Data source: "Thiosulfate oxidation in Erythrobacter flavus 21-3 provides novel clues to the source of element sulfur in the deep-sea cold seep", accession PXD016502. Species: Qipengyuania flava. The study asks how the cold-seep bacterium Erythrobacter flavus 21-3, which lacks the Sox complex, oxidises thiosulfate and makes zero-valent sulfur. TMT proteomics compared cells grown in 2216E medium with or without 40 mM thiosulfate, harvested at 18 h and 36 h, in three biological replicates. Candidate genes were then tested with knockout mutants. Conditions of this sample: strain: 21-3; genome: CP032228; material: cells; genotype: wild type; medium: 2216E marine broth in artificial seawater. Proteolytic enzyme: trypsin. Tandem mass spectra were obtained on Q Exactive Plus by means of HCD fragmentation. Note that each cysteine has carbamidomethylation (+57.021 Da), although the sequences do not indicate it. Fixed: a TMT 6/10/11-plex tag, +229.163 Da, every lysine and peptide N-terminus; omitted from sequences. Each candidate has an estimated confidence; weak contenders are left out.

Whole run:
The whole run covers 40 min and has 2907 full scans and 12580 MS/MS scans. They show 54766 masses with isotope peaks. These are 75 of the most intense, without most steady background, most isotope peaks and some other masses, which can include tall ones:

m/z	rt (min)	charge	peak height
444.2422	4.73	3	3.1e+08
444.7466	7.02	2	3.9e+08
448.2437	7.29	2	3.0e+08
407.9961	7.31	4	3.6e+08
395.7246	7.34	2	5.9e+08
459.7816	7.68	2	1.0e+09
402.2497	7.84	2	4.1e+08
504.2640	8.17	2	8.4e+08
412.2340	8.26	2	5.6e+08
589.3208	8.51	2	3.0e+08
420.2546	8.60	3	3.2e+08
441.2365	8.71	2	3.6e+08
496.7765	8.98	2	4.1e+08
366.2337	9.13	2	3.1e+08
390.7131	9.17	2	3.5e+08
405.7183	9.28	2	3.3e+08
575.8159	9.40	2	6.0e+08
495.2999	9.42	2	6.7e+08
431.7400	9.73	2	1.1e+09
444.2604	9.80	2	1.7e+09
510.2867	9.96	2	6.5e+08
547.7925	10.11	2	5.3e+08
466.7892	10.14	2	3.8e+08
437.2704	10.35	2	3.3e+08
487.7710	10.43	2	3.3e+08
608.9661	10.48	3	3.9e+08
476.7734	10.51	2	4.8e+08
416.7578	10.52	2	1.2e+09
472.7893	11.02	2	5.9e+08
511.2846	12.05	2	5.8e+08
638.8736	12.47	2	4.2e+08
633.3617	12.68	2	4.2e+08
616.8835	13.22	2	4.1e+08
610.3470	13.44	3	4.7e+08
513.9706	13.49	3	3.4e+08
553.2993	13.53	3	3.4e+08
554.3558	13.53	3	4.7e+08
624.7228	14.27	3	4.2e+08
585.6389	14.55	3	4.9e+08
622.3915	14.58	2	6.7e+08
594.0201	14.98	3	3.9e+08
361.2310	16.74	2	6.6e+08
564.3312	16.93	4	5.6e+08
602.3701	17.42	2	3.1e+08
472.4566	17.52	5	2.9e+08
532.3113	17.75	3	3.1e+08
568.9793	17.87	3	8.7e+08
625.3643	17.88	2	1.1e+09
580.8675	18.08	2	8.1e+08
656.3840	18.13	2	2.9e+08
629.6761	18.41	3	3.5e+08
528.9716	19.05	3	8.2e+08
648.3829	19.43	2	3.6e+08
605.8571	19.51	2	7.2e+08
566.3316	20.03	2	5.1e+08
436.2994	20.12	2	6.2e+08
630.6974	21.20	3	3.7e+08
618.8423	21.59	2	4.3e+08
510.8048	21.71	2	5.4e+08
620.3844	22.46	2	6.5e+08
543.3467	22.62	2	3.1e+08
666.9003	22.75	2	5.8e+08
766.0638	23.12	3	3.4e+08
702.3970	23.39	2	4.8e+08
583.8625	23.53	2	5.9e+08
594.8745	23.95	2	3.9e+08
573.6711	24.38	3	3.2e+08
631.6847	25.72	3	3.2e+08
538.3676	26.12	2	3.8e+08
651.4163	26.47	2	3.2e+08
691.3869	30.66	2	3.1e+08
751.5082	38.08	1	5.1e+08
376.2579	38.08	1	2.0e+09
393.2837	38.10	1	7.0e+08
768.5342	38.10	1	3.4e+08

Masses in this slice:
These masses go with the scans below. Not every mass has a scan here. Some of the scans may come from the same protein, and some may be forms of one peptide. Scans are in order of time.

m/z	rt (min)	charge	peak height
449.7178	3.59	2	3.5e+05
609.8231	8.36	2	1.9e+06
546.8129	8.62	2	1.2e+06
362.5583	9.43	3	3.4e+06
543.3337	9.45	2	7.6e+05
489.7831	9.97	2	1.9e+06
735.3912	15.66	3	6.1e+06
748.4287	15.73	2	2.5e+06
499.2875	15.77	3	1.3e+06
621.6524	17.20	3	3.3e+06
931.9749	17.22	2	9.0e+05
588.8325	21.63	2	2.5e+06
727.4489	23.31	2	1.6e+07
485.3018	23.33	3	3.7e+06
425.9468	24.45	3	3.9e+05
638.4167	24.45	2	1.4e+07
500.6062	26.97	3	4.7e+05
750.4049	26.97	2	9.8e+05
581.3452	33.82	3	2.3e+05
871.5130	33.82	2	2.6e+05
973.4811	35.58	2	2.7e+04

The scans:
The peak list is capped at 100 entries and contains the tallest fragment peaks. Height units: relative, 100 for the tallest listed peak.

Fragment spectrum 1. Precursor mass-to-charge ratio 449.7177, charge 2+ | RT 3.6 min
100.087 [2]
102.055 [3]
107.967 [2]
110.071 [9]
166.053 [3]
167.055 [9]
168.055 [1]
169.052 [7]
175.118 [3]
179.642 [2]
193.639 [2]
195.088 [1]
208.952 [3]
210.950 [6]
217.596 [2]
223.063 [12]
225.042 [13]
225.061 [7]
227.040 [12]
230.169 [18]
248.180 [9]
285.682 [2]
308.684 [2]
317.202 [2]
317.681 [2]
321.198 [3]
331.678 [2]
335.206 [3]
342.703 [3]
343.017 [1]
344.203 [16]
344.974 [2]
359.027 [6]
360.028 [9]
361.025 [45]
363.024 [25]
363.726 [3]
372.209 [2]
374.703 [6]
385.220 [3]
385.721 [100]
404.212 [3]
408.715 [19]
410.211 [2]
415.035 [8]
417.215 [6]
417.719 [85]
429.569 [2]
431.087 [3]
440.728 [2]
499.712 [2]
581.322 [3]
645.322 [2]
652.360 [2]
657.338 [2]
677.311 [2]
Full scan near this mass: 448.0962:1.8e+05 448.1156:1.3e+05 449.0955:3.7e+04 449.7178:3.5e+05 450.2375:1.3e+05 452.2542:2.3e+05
Leading candidate: no peptide assigned

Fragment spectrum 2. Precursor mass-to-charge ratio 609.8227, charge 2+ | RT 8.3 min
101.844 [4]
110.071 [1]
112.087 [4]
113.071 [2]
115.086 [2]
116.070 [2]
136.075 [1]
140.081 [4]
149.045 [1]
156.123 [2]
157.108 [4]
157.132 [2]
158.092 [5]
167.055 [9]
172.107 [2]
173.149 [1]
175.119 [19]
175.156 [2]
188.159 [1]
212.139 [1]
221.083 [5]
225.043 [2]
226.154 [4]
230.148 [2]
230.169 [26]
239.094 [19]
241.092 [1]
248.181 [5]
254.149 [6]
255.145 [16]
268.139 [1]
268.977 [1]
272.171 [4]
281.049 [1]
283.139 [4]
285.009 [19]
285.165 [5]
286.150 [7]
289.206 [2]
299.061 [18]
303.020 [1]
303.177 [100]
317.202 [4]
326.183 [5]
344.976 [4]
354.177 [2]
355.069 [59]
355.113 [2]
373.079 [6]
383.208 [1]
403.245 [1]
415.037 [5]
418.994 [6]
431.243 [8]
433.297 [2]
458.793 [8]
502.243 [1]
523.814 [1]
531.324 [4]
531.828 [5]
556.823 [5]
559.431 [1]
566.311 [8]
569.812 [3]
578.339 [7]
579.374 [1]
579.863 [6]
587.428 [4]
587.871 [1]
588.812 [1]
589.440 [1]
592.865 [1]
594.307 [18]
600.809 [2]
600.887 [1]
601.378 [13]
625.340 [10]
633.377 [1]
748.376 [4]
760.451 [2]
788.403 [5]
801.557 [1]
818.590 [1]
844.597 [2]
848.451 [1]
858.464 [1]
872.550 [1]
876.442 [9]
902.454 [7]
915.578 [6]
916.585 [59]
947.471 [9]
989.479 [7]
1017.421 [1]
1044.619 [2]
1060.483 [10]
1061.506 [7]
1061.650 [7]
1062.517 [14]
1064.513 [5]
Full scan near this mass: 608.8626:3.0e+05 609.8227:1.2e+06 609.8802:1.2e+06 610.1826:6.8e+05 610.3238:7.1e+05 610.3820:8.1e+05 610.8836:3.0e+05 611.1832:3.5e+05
Leading candidate: SNYPGQAPR
Conf.: 0.99
Peak labels: 230.169 (whole tag) | 175.119 (y1) | 594.307 (b3) | 255.145 (y2-NH3) | 625.340 (y6) | 947.471 (b7) | 876.442 (b6) | 431.243 (b2) | 566.311 (a3) | 902.454 (y8) | 788.403 (y7) | 326.183 (y3-NH3) | 158.092 (y1-NH3) | 112.087 (Imm-R-NH3) | 272.171 (y2) | 157.108 (y1-H2O) | 748.376 (b5) | 317.202 (b1) | 289.206 (a1) | 136.075 (Imm-Y) | 403.245 (a2)

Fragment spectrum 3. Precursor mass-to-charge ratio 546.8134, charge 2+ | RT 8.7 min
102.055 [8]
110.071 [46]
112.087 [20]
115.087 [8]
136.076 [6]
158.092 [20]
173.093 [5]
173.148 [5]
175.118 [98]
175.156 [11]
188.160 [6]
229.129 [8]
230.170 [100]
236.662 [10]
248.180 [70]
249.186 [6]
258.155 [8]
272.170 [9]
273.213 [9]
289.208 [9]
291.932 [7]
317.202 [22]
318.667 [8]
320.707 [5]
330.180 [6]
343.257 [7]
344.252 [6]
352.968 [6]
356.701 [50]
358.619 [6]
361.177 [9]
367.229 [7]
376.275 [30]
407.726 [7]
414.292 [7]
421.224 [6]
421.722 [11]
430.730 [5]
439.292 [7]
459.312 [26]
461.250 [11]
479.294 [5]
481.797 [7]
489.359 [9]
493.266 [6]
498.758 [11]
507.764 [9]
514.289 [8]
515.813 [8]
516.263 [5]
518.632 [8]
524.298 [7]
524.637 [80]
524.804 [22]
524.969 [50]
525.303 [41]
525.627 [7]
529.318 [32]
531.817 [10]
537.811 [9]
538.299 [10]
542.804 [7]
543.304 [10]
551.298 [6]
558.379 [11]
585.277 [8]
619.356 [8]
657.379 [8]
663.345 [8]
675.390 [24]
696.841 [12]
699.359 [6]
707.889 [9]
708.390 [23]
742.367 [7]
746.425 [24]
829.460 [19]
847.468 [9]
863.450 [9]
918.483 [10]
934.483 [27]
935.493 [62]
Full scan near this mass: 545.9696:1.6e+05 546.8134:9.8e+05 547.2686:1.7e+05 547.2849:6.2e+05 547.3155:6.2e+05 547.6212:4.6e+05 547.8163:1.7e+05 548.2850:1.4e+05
Leading candidate: not identified

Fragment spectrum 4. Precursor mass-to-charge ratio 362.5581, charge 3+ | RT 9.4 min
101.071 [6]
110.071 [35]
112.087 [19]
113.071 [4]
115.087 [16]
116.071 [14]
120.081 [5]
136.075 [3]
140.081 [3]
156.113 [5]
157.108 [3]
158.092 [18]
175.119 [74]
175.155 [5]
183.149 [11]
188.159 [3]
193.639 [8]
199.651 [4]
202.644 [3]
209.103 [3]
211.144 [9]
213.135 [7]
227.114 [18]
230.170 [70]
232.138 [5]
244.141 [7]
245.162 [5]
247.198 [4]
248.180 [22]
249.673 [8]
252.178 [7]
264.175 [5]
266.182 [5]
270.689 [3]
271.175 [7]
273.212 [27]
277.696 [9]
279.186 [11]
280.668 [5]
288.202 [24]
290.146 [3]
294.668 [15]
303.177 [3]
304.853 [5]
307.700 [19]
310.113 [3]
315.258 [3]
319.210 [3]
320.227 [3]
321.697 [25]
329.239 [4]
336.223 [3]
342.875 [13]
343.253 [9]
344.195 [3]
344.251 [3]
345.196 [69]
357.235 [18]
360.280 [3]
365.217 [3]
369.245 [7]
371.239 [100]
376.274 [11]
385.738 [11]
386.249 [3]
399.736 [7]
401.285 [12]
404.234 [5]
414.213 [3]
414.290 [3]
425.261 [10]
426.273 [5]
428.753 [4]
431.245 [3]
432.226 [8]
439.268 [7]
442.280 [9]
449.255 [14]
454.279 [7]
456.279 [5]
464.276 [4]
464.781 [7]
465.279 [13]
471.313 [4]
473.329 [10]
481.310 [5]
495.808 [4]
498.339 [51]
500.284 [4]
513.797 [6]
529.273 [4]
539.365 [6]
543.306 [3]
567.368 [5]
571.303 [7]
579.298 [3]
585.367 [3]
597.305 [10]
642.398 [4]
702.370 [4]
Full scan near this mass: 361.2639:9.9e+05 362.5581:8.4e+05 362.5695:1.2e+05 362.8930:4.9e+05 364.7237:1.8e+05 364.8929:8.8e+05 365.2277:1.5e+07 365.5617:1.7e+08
Leading candidate: DSRPLLR
Conf.: 0.99
Peak labels: 371.239 (y6^2) | 175.119 (y1) | 230.170 (whole tag) | 345.196 (b1) | 498.339 (y4) | 288.202 (y2) | 112.087 (Imm-R-NH3) | 158.092 (y1-NH3) | 294.668 (b3^2) | 401.285 (y3) | 249.673 (y4^2) | 432.226 (b2) | 571.303 (b3-NH3) | 271.175 (y2-NH3) | 454.279 (int. SRPL) | 399.736 (b5^2) | 481.310 (y4-NH3) | 456.279 (b6^2) | 404.234 (a2) | 319.210 (y5-NH3^2) | 414.213 (b2-H2O) | 157.108 (y1-H2O)

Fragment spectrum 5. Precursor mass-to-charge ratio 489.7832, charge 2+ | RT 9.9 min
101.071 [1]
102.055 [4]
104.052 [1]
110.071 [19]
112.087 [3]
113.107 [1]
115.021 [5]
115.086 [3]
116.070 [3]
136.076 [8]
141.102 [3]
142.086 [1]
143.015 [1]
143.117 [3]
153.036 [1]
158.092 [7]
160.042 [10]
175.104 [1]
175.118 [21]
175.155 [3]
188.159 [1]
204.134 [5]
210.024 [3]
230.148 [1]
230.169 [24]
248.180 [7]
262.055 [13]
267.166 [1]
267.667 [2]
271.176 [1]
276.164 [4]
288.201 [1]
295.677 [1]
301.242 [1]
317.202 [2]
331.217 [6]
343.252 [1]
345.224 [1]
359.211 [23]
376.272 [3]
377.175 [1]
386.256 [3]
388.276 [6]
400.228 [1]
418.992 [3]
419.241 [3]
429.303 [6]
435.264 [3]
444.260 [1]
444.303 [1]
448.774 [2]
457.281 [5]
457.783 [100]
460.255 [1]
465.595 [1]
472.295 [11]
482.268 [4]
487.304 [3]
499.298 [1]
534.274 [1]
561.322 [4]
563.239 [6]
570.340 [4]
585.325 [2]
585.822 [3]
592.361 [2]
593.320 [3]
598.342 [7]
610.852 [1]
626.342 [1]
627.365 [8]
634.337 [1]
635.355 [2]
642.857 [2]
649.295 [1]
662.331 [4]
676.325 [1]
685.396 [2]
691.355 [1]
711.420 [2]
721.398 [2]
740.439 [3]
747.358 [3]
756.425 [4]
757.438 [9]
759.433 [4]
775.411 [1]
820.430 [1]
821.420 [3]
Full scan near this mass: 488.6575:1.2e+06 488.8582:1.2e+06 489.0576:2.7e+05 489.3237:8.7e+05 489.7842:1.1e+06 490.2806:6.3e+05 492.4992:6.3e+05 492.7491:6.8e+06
Leading candidate: SVAM(+15.99)GIR
Conf.: 0.65
Peak labels: 457.783 (precursor-CH4SO^2) | 230.169 (whole tag) | 175.118 (y1) | 627.365 (b5-CH4SO) | 158.092 (y1-NH3) | 388.276 (a2) | 570.340 (b4-CH4SO) | 487.304 (b3) | 112.087 (Imm-R-NH3) | 317.202 (b1) | 288.201 (y2) | 271.176 (y2-NH3) | 345.224 (y3) | 104.052 (Imm-M) | 691.355 (b5) | 499.298 (y5-CH4SO) | 634.337 (b4)

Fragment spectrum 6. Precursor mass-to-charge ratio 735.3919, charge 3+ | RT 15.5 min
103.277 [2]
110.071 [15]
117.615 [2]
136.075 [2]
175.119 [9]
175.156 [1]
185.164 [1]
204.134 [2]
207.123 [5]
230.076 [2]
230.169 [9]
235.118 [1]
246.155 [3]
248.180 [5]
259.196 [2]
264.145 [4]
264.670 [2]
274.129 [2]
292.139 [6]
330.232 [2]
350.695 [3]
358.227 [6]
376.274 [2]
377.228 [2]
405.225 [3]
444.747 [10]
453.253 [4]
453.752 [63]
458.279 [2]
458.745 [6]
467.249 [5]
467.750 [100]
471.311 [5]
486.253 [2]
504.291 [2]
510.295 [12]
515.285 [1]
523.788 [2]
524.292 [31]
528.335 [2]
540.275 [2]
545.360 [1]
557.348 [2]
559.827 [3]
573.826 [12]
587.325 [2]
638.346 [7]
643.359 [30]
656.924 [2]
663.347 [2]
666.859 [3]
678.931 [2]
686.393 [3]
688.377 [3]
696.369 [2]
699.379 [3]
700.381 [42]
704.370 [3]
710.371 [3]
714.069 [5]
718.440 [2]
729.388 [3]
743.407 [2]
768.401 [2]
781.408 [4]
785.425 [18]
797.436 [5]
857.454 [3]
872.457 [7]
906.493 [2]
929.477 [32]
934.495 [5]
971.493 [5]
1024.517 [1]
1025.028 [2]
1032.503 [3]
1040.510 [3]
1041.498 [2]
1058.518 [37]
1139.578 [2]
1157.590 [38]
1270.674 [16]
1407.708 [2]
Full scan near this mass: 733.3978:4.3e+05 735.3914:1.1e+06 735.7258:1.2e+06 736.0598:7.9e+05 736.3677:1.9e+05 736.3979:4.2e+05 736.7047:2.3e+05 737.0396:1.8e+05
Leading candidate: QLGDGPHLVEGSPTQNVAR
Conf.: 0.99
Peak labels: 467.750 (b7^2) | 700.381 (b5) | 1157.590 (y11) | 1058.518 (y10) | 929.477 (y9) | 524.292 (b8^2) | 643.359 (b4) | 785.425 (y7) | 1270.674 (y12) | 110.071 (Imm-H) | 573.826 (b9^2) | 230.169 (whole tag) | 175.119 (y1) | 638.346 (b10^2) | 872.457 (y8) | 358.227 (b1) | 458.745 (b7-H2O^2) | 292.139 (int. GPH) | 471.311 (b2) | 971.493 (b17-NH3^2) | 934.495 (b7) | 207.123 (int. PH-CO) | 797.436 (b6) | 781.408 (y15^2) | 666.859 (b11^2) | 1040.510 (y10-H2O) | 405.225 (int. GPHL) | 246.155 (y2) | 704.370 (y13^2) | 729.388 (precursor-H2O^3) | 688.377 (y6) | 710.371 (b12^2) | 1041.498 (y10-NH3) | 587.325 (y5) | 768.401 (y7-NH3) | 528.335 (b3) | 230.076 (int. GDG) | 906.493 (a7) | 540.275 (int. PTQNV) | 1139.578 (y11-H2O) | 330.232 (a1) | 235.118 (int. PH) | 515.285 (b8-H2O^2)

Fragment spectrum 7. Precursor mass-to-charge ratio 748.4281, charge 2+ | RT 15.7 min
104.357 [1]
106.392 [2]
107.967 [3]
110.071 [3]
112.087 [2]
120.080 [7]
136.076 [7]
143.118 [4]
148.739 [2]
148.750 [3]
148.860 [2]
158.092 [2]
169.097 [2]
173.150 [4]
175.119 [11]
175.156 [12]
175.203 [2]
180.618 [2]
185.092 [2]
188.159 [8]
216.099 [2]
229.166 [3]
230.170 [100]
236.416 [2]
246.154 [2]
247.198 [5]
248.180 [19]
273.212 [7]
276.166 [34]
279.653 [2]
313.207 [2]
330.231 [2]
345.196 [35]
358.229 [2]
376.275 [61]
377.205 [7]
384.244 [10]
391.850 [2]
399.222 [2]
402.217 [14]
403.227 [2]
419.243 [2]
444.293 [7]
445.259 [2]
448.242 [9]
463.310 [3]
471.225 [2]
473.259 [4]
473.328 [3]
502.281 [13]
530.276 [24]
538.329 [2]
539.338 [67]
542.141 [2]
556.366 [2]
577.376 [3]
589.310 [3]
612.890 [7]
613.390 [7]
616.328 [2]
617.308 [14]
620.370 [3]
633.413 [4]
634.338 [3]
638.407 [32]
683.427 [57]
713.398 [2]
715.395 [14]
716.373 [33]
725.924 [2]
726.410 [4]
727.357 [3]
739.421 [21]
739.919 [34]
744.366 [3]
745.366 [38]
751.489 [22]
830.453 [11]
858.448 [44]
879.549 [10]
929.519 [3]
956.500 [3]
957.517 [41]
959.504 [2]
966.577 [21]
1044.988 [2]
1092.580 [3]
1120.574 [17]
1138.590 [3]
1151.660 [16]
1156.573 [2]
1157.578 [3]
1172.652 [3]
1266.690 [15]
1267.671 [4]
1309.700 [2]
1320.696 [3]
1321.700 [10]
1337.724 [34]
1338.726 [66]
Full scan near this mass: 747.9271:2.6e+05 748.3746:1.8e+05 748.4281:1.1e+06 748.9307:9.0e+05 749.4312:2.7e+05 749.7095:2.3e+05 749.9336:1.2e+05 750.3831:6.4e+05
Leading candidate: DGQSQLVYK
Conf.: 0.99
Peak labels: 230.170 (whole tag) | 539.338 (y2) | 376.275 (y1) | 858.448 (b6) | 957.517 (b7) | 745.366 (b5) | 345.196 (b1) | 739.919 (precursor-NH3^2) | 638.407 (y3) | 530.276 (b3) | 751.489 (y4) | 739.421 (precursor-H2O^2) | 966.577 (y6) | 1120.574 (b8) | 1151.660 (y8) | 617.308 (b4) | 402.217 (b2) | 502.281 (a3) | 830.453 (a6) | 879.549 (y5) | 136.076 (Imm-Y) | 1092.580 (a8) | 727.357 (b5-H2O) | 589.310 (a4) | 929.519 (a7) | 216.099 (int. QS)

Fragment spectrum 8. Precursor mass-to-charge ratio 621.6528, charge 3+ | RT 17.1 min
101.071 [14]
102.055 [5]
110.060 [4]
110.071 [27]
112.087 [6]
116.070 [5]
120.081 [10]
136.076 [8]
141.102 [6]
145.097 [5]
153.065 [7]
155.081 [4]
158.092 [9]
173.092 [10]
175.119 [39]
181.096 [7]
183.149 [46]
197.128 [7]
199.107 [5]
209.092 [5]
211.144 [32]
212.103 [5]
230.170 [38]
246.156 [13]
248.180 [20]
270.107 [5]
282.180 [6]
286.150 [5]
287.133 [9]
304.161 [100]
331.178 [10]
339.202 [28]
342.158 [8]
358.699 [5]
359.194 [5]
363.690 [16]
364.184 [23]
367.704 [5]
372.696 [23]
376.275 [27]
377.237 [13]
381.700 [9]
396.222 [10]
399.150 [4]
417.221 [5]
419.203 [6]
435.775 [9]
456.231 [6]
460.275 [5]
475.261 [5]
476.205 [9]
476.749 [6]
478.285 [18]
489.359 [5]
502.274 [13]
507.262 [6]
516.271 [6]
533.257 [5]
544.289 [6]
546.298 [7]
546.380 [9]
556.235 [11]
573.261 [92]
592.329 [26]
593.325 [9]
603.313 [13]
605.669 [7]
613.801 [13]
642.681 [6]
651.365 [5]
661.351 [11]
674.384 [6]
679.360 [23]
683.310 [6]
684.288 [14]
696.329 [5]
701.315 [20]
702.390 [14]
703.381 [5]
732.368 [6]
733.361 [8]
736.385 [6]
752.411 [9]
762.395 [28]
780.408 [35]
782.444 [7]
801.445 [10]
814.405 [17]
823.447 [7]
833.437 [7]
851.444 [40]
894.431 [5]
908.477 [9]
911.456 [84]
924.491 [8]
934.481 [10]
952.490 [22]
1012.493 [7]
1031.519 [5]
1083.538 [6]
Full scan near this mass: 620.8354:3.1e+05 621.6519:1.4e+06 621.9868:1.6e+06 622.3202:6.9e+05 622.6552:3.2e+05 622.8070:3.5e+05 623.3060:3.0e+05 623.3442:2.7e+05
Leading candidate: FTNSTATPLQPGDER
Conf.: 0.99
Peak labels: 304.161 (y2) | 573.261 (y5) | 911.456 (y8) | 183.149 (int. PL-CO) | 851.444 (b6) | 175.119 (y1) | 230.170 (whole tag) | 780.408 (b5) | 211.144 (int. PL) | 339.202 (int. PLQ) | 762.395 (b5-H2O) | 592.329 (b3) | 679.360 (b4) | 952.490 (b7) | 701.315 (y6) | 478.285 (b2) | 814.405 (y7) | 684.288 (y6-NH3) | 101.071 (Imm-Q) | 377.237 (b1) | 556.235 (y5-NH3) | 661.351 (b4-H2O) | 934.481 (b7-H2O) | 396.222 (int. LQPG) | 120.081 (Imm-F) | 173.092 (int. TA) | 158.092 (y1-NH3) | 752.411 (a5) | 476.205 (y4) | 287.133 (y5^2) | 342.158 (y6-H2O^2) | 924.491 (a7) | 181.096 (int. TP-H2O) | 823.447 (a6) | 1012.493 (y9) | 833.437 (b6-H2O) | 456.231 (y8^2) | 112.087 (Imm-R-NH3) | 683.310 (y6-H2O) | 1083.538 (y10) | 270.107 (int. PGD) | 102.055 (Imm-E) | 651.365 (a4) | 145.097 (int. TA-CO) | 286.150 (y2-H2O) | 199.107 (int. TP) | 460.275 (b2-H2O) | 894.431 (y8-NH3) | 399.150 (int. PGDE) | 155.081 (int. PG)

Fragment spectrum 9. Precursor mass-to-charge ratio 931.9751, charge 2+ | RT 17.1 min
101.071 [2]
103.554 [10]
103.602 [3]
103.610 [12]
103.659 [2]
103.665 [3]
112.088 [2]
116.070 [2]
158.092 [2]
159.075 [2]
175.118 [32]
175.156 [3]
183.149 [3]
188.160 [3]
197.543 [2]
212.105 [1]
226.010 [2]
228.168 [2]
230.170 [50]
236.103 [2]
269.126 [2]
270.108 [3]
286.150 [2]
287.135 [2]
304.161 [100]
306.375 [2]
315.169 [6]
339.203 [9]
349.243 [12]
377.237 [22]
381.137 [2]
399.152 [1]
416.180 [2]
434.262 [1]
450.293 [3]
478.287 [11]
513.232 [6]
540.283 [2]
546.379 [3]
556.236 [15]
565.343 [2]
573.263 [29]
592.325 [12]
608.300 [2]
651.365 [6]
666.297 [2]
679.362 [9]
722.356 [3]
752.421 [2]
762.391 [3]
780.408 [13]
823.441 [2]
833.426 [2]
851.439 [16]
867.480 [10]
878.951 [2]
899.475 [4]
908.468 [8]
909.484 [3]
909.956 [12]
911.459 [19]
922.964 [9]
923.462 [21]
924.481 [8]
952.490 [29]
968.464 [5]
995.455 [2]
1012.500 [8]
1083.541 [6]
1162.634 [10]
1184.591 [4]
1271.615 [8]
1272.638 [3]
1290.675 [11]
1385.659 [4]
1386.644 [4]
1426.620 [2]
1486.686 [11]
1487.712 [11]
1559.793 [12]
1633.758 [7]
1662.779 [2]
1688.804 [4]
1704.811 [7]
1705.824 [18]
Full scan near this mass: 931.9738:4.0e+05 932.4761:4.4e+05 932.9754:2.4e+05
Same neutral mass as scan 8, at another charge and at about the same time. Shared peaks include that scan's b6, b7, y1, y2, y5, y8, y9 and y10.
Leading candidate: FTNSTATPLQPGDER
Conf.: 0.99
Peak labels: 304.161 (y2) | 230.170 (whole tag) | 175.118 (y1) | 573.263 (y5) | 952.490 (b7) | 377.237 (b1) | 923.462 (precursor-NH3^2) | 911.459 (y8) | 851.439 (b6) | 556.236 (y5-NH3) | 780.408 (b5) | 349.243 (a1) | 1559.793 (b13) | 592.325 (b3) | 1290.675 (b10) | 1486.686 (y14) | 478.287 (b2) | 1162.634 (b9) | 922.964 (precursor-H2O^2) | 679.362 (b4) | 339.203 (int. PLQ) | 1271.615 (y12) | 1012.500 (y9) | 651.365 (a4) | 1083.541 (y10) | 1385.659 (y13) | 1184.591 (y11) | 1688.804 (b14) | 762.391 (b5-H2O) | 270.108 (int. PGD) | 450.293 (a2) | 833.426 (b6-H2O) | 287.135 (y2-NH3) | 286.150 (y2-H2O) | 112.088 (Imm-R-NH3) | 608.300 (int. PLQPGD) | 158.092 (y1-NH3) | 101.071 (Imm-Q) | 399.152 (int. PGDE)

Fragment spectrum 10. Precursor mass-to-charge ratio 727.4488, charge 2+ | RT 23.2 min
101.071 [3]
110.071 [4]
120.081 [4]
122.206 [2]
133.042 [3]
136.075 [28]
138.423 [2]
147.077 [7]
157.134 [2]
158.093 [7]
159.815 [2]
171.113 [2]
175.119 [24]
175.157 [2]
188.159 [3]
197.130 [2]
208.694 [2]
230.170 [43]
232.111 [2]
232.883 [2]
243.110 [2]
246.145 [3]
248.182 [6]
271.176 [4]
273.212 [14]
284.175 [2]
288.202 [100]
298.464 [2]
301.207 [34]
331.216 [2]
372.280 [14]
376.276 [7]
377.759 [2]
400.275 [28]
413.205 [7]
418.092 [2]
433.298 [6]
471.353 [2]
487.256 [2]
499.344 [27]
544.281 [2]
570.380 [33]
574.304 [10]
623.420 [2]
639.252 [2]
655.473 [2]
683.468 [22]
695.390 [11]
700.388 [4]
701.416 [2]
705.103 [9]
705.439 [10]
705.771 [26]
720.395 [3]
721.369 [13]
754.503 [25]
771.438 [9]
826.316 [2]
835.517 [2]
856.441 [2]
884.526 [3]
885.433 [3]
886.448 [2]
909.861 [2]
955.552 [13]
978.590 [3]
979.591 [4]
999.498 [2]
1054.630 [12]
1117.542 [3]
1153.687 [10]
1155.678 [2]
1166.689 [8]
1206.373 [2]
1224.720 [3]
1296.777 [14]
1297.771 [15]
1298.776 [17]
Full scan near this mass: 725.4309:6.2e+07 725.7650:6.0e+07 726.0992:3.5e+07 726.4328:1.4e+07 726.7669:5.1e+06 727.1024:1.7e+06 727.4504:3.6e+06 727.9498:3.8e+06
Leading candidate: AVVAIAPVTDLR
Conf.: 0.99
Peak labels: 288.202 (y2) | 230.170 (whole tag) | 301.207 (b1) | 570.380 (b4) | 400.275 (b2) | 499.344 (b3) | 754.503 (b6) | 175.119 (y1) | 683.468 (b5) | 273.212 (a1) | 372.280 (a2) | 955.552 (y9) | 1054.630 (y10) | 1153.687 (y11) | 771.438 (y7) | 1166.689 (b10) | 413.205 (int. PVTD) | 158.093 (y1-NH3) | 271.176 (y2-NH3) | 700.388 (y6) | 884.526 (y8) | 655.473 (a5) | 171.113 (int. VA) | 487.256 (y4-NH3) | 197.130 (int. PV) | 471.353 (a3)

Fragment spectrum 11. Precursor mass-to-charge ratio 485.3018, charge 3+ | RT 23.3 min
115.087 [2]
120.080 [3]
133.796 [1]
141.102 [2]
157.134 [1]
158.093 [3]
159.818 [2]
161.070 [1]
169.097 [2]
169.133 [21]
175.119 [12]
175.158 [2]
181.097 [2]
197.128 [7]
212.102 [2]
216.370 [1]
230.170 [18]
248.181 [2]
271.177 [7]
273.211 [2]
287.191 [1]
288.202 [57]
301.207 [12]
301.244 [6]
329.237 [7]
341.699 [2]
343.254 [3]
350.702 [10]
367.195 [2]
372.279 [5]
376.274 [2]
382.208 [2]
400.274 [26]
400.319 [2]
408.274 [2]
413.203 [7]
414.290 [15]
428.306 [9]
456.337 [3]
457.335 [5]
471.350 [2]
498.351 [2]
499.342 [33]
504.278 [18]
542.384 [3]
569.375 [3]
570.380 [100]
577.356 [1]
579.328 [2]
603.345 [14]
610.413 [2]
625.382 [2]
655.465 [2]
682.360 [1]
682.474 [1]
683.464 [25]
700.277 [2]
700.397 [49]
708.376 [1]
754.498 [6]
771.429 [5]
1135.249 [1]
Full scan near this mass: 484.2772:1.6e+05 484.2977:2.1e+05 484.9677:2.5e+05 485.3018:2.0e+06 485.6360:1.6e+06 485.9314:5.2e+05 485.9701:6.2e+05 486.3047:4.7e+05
The same neutral mass as scan 10, at another charge and at about the same time. Shared peaks include scan 10's b3, b4, b5, b6, y1, y2, y6 and y7.
Leading candidate: AVVAIAPVTDLR
Conf.: 0.99
Peak labels: 570.380 (b4) | 288.202 (y2) | 700.397 (y6) | 499.342 (b3) | 400.274 (b2) | 683.464 (b5) | 169.133 (int. PV-CO) | 230.170 (whole tag) | 504.278 (y4) | 603.345 (y5) | 175.119 (y1) | 301.207 (b1) | 350.702 (y6^2) | 197.128 (int. PV) | 271.177 (y2-NH3) | 413.203 (int. PVTD) | 754.498 (b6) | 771.429 (y7) | 372.279 (a2) | 542.384 (a4) | 158.093 (y1-NH3) | 273.211 (a1) | 341.699 (y6-H2O^2) | 655.465 (a5) | 141.102 (int. AP-CO) | 169.097 (int. AP) | 471.350 (a3)

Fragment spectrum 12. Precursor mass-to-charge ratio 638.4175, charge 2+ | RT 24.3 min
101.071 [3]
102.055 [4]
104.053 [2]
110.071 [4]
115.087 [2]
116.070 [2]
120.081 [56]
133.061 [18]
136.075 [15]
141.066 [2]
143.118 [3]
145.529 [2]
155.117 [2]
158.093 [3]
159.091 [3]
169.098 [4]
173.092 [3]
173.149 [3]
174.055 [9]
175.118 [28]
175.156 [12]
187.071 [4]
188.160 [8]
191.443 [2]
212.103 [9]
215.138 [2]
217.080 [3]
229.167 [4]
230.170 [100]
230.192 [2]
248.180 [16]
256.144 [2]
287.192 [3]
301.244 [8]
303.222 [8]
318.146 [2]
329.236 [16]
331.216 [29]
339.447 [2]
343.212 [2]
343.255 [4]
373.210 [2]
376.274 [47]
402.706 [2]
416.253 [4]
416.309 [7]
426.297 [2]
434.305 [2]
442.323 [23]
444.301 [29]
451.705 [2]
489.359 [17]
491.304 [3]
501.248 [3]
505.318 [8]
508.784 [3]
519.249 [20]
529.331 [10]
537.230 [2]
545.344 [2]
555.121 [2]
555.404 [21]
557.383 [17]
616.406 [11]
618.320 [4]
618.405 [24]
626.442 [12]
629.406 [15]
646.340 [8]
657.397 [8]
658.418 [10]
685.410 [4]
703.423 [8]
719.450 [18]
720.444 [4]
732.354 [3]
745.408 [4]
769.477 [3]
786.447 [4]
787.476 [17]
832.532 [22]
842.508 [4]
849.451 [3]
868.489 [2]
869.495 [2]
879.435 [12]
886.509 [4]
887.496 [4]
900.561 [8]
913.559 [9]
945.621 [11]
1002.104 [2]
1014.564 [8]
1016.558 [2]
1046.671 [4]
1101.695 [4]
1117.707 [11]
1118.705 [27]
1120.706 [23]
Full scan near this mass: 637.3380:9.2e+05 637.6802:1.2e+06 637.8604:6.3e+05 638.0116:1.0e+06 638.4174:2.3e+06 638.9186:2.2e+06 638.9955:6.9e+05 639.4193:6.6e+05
Leading candidate: TILTELK
Conf.: 0.99
Peak labels: 230.170 (whole tag) | 376.274 (y1) | 444.301 (b2) | 331.216 (b1) | 618.405 (y3) | 832.532 (y5) | 719.450 (y4) | 557.383 (b3) | 787.476 (b5) | 489.359 (y2) | 629.406 (precursor-H2O^2) | 945.621 (y6) | 900.561 (b6) | 303.222 (a1) | 416.309 (a2) | 102.055 (Imm-E)

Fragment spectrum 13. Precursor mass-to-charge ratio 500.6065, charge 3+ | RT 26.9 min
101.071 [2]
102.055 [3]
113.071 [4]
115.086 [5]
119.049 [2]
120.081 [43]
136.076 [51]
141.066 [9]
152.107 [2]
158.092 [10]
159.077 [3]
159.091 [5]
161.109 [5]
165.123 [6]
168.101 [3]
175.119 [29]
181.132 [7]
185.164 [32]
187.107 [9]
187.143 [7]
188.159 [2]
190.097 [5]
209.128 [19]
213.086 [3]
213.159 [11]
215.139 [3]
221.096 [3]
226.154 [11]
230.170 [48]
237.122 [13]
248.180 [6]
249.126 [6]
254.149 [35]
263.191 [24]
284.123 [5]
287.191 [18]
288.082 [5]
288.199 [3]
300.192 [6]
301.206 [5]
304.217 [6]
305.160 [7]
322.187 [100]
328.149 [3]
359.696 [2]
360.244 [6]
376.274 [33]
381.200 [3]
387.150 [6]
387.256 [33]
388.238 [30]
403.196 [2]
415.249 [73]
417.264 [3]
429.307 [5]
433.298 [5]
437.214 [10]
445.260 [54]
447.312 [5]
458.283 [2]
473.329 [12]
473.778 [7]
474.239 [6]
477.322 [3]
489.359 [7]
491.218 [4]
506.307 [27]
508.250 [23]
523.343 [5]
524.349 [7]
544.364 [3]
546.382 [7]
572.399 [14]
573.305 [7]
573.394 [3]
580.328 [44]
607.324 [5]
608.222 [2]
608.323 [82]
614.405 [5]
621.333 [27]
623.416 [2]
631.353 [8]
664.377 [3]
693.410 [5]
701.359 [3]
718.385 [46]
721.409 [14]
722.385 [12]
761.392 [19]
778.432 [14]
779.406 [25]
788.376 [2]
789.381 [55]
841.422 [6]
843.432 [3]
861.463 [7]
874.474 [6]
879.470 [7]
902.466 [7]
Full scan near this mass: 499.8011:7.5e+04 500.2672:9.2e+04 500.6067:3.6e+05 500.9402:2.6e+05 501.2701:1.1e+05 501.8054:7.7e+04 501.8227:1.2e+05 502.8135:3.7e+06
Leading candidate: ASGYLGTLADFR
Conf.: 0.99
Peak labels: 322.187 (y2) | 608.323 (b4) | 445.260 (b3) | 136.076 (Imm-Y) | 230.170 (whole tag) | 580.328 (a4) | 120.081 (Imm-F) | 388.238 (b2) | 175.119 (y1) | 621.333 (y5) | 779.406 (y7) | 508.250 (y4) | 761.392 (y7-H2O) | 721.409 (b5) | 778.432 (b6) | 722.385 (y6) | 158.092 (y1-NH3) | 437.214 (y3) | 141.066 (int. GT-H2O) | 187.143 (int. TL-CO) | 861.463 (b7-H2O) | 305.160 (y2-NH3) | 879.470 (b7) | 360.244 (a2) | 874.474 (y8-H2O) | 301.206 (b1) | 693.410 (a5) | 417.264 (a3) | 215.139 (int. TL) | 159.077 (int. GT) | 381.200 (y7-H2O^2)

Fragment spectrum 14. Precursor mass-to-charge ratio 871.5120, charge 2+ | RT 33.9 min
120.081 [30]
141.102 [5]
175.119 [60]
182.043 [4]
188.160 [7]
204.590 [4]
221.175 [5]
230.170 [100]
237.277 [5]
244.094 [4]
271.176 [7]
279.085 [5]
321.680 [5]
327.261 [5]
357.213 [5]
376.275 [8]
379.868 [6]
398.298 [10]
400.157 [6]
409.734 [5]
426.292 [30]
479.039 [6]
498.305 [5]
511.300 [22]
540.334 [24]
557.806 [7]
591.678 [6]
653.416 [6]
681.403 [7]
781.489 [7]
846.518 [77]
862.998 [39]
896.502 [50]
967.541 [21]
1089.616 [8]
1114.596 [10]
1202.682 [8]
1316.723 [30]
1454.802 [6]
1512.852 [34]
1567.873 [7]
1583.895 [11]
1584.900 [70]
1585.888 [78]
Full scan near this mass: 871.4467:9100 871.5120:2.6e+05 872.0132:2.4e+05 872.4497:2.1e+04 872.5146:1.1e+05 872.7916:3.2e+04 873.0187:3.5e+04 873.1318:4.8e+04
Leading candidate: PVNLQDAFLNLLR
Conf.: 0.99
Peak labels: 230.170 (whole tag) | 846.518 (y7) | 175.119 (y1) | 896.502 (b6) | 862.998 (precursor-NH3^2) | 1316.723 (y11) | 120.081 (Imm-F) | 426.292 (b2) | 540.334 (b3) | 967.541 (b7) | 398.298 (a2) | 1114.596 (b8) | 1089.616 (y9) | 1202.682 (y10) | 271.176 (y2-NH3) | 781.489 (b5) | 1454.802 (b11) | 653.416 (b4) | 498.305 (y4-NH3) | 244.094 (int. QD)

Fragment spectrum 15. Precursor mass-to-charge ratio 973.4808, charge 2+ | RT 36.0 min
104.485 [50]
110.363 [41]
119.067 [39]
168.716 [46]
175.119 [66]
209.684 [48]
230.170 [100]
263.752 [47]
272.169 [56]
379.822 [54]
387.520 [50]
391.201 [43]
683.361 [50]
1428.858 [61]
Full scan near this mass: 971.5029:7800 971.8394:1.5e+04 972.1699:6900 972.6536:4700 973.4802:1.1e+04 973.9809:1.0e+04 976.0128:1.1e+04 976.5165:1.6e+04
Leading candidate: unassigned

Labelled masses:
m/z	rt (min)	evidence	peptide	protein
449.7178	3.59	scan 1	unknown	-
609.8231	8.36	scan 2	SNYPGQAPR	CusA/CzcA family heavy metal efflux RND transporter (A0A222EVZ4)
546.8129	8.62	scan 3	unknown	-
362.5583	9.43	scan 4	DSRPLLR	aroK
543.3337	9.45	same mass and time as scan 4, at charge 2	DSRPLLR	aroK
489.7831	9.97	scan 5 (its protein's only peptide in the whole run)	SVAM(+15.99)GIR (uncertain)	2,5-dichloro-2,5-cyclohexadiene-1,4-diol dehydrogenase (A0A3T1CDZ7), if the peptide is right (rests on one peptide)
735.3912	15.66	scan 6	QLGDGPHLVEGSPTQNVAR	S9 family peptidase (A0A5P6NCA8)
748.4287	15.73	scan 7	DGQSQLVYK	hfq
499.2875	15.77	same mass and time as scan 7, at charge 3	DGQSQLVYK	hfq
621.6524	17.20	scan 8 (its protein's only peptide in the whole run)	FTNSTATPLQPGDER	histidine kinase (A0A5P6N9D0) (rests on one peptide)
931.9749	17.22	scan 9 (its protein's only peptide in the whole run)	FTNSTATPLQPGDER	histidine kinase (A0A5P6N9D0) (rests on one peptide)
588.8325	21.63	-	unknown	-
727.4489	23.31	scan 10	AVVAIAPVTDLR	S9 family peptidase (A0A5P6NCA8)
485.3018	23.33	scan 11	AVVAIAPVTDLR	S9 family peptidase (A0A5P6NCA8)
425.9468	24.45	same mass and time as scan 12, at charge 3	TILTELK	aroK
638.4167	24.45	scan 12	TILTELK	aroK
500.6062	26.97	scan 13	ASGYLGTLADFR	CusA/CzcA family heavy metal efflux RND transporter (A0A222EVZ4)
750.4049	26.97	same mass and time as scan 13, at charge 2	ASGYLGTLADFR	CusA/CzcA family heavy metal efflux RND transporter (A0A222EVZ4)
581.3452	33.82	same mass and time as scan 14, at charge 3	PVNLQDAFLNLLR	hfq
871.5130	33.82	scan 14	PVNLQDAFLNLLR	hfq
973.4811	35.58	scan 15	unknown	-

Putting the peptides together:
- Scans 2 and 13: 2 peptides of CusA/CzcA family heavy metal efflux RND transporter (D0Y83_08945, A0A222EVZ4, Qipengyuania flava). These scans cover residues 51-59 and 233-244 of its 1055 residues.
- Scans 4 and 12: 2 peptides of Shikimate kinase (aroK, A0A3T1CI42, Qipengyuania flava). These scans cover residues 134-140 and 146-152 of its 188 residues.
- Scans 6, 10 and 11: 2 peptides of S9 family peptidase (D0Y83_10260, A0A5P6NCA8, Qipengyuania flava). These scans cover residues 547-558 and 576-594 of its 664 residues.
- Scans 7 and 14: 2 peptides of RNA-binding protein Hfq (hfq, A0A3T1CJ65, Qipengyuania flava). These scans cover residues 24-36 and 69-77 of its 179 residues.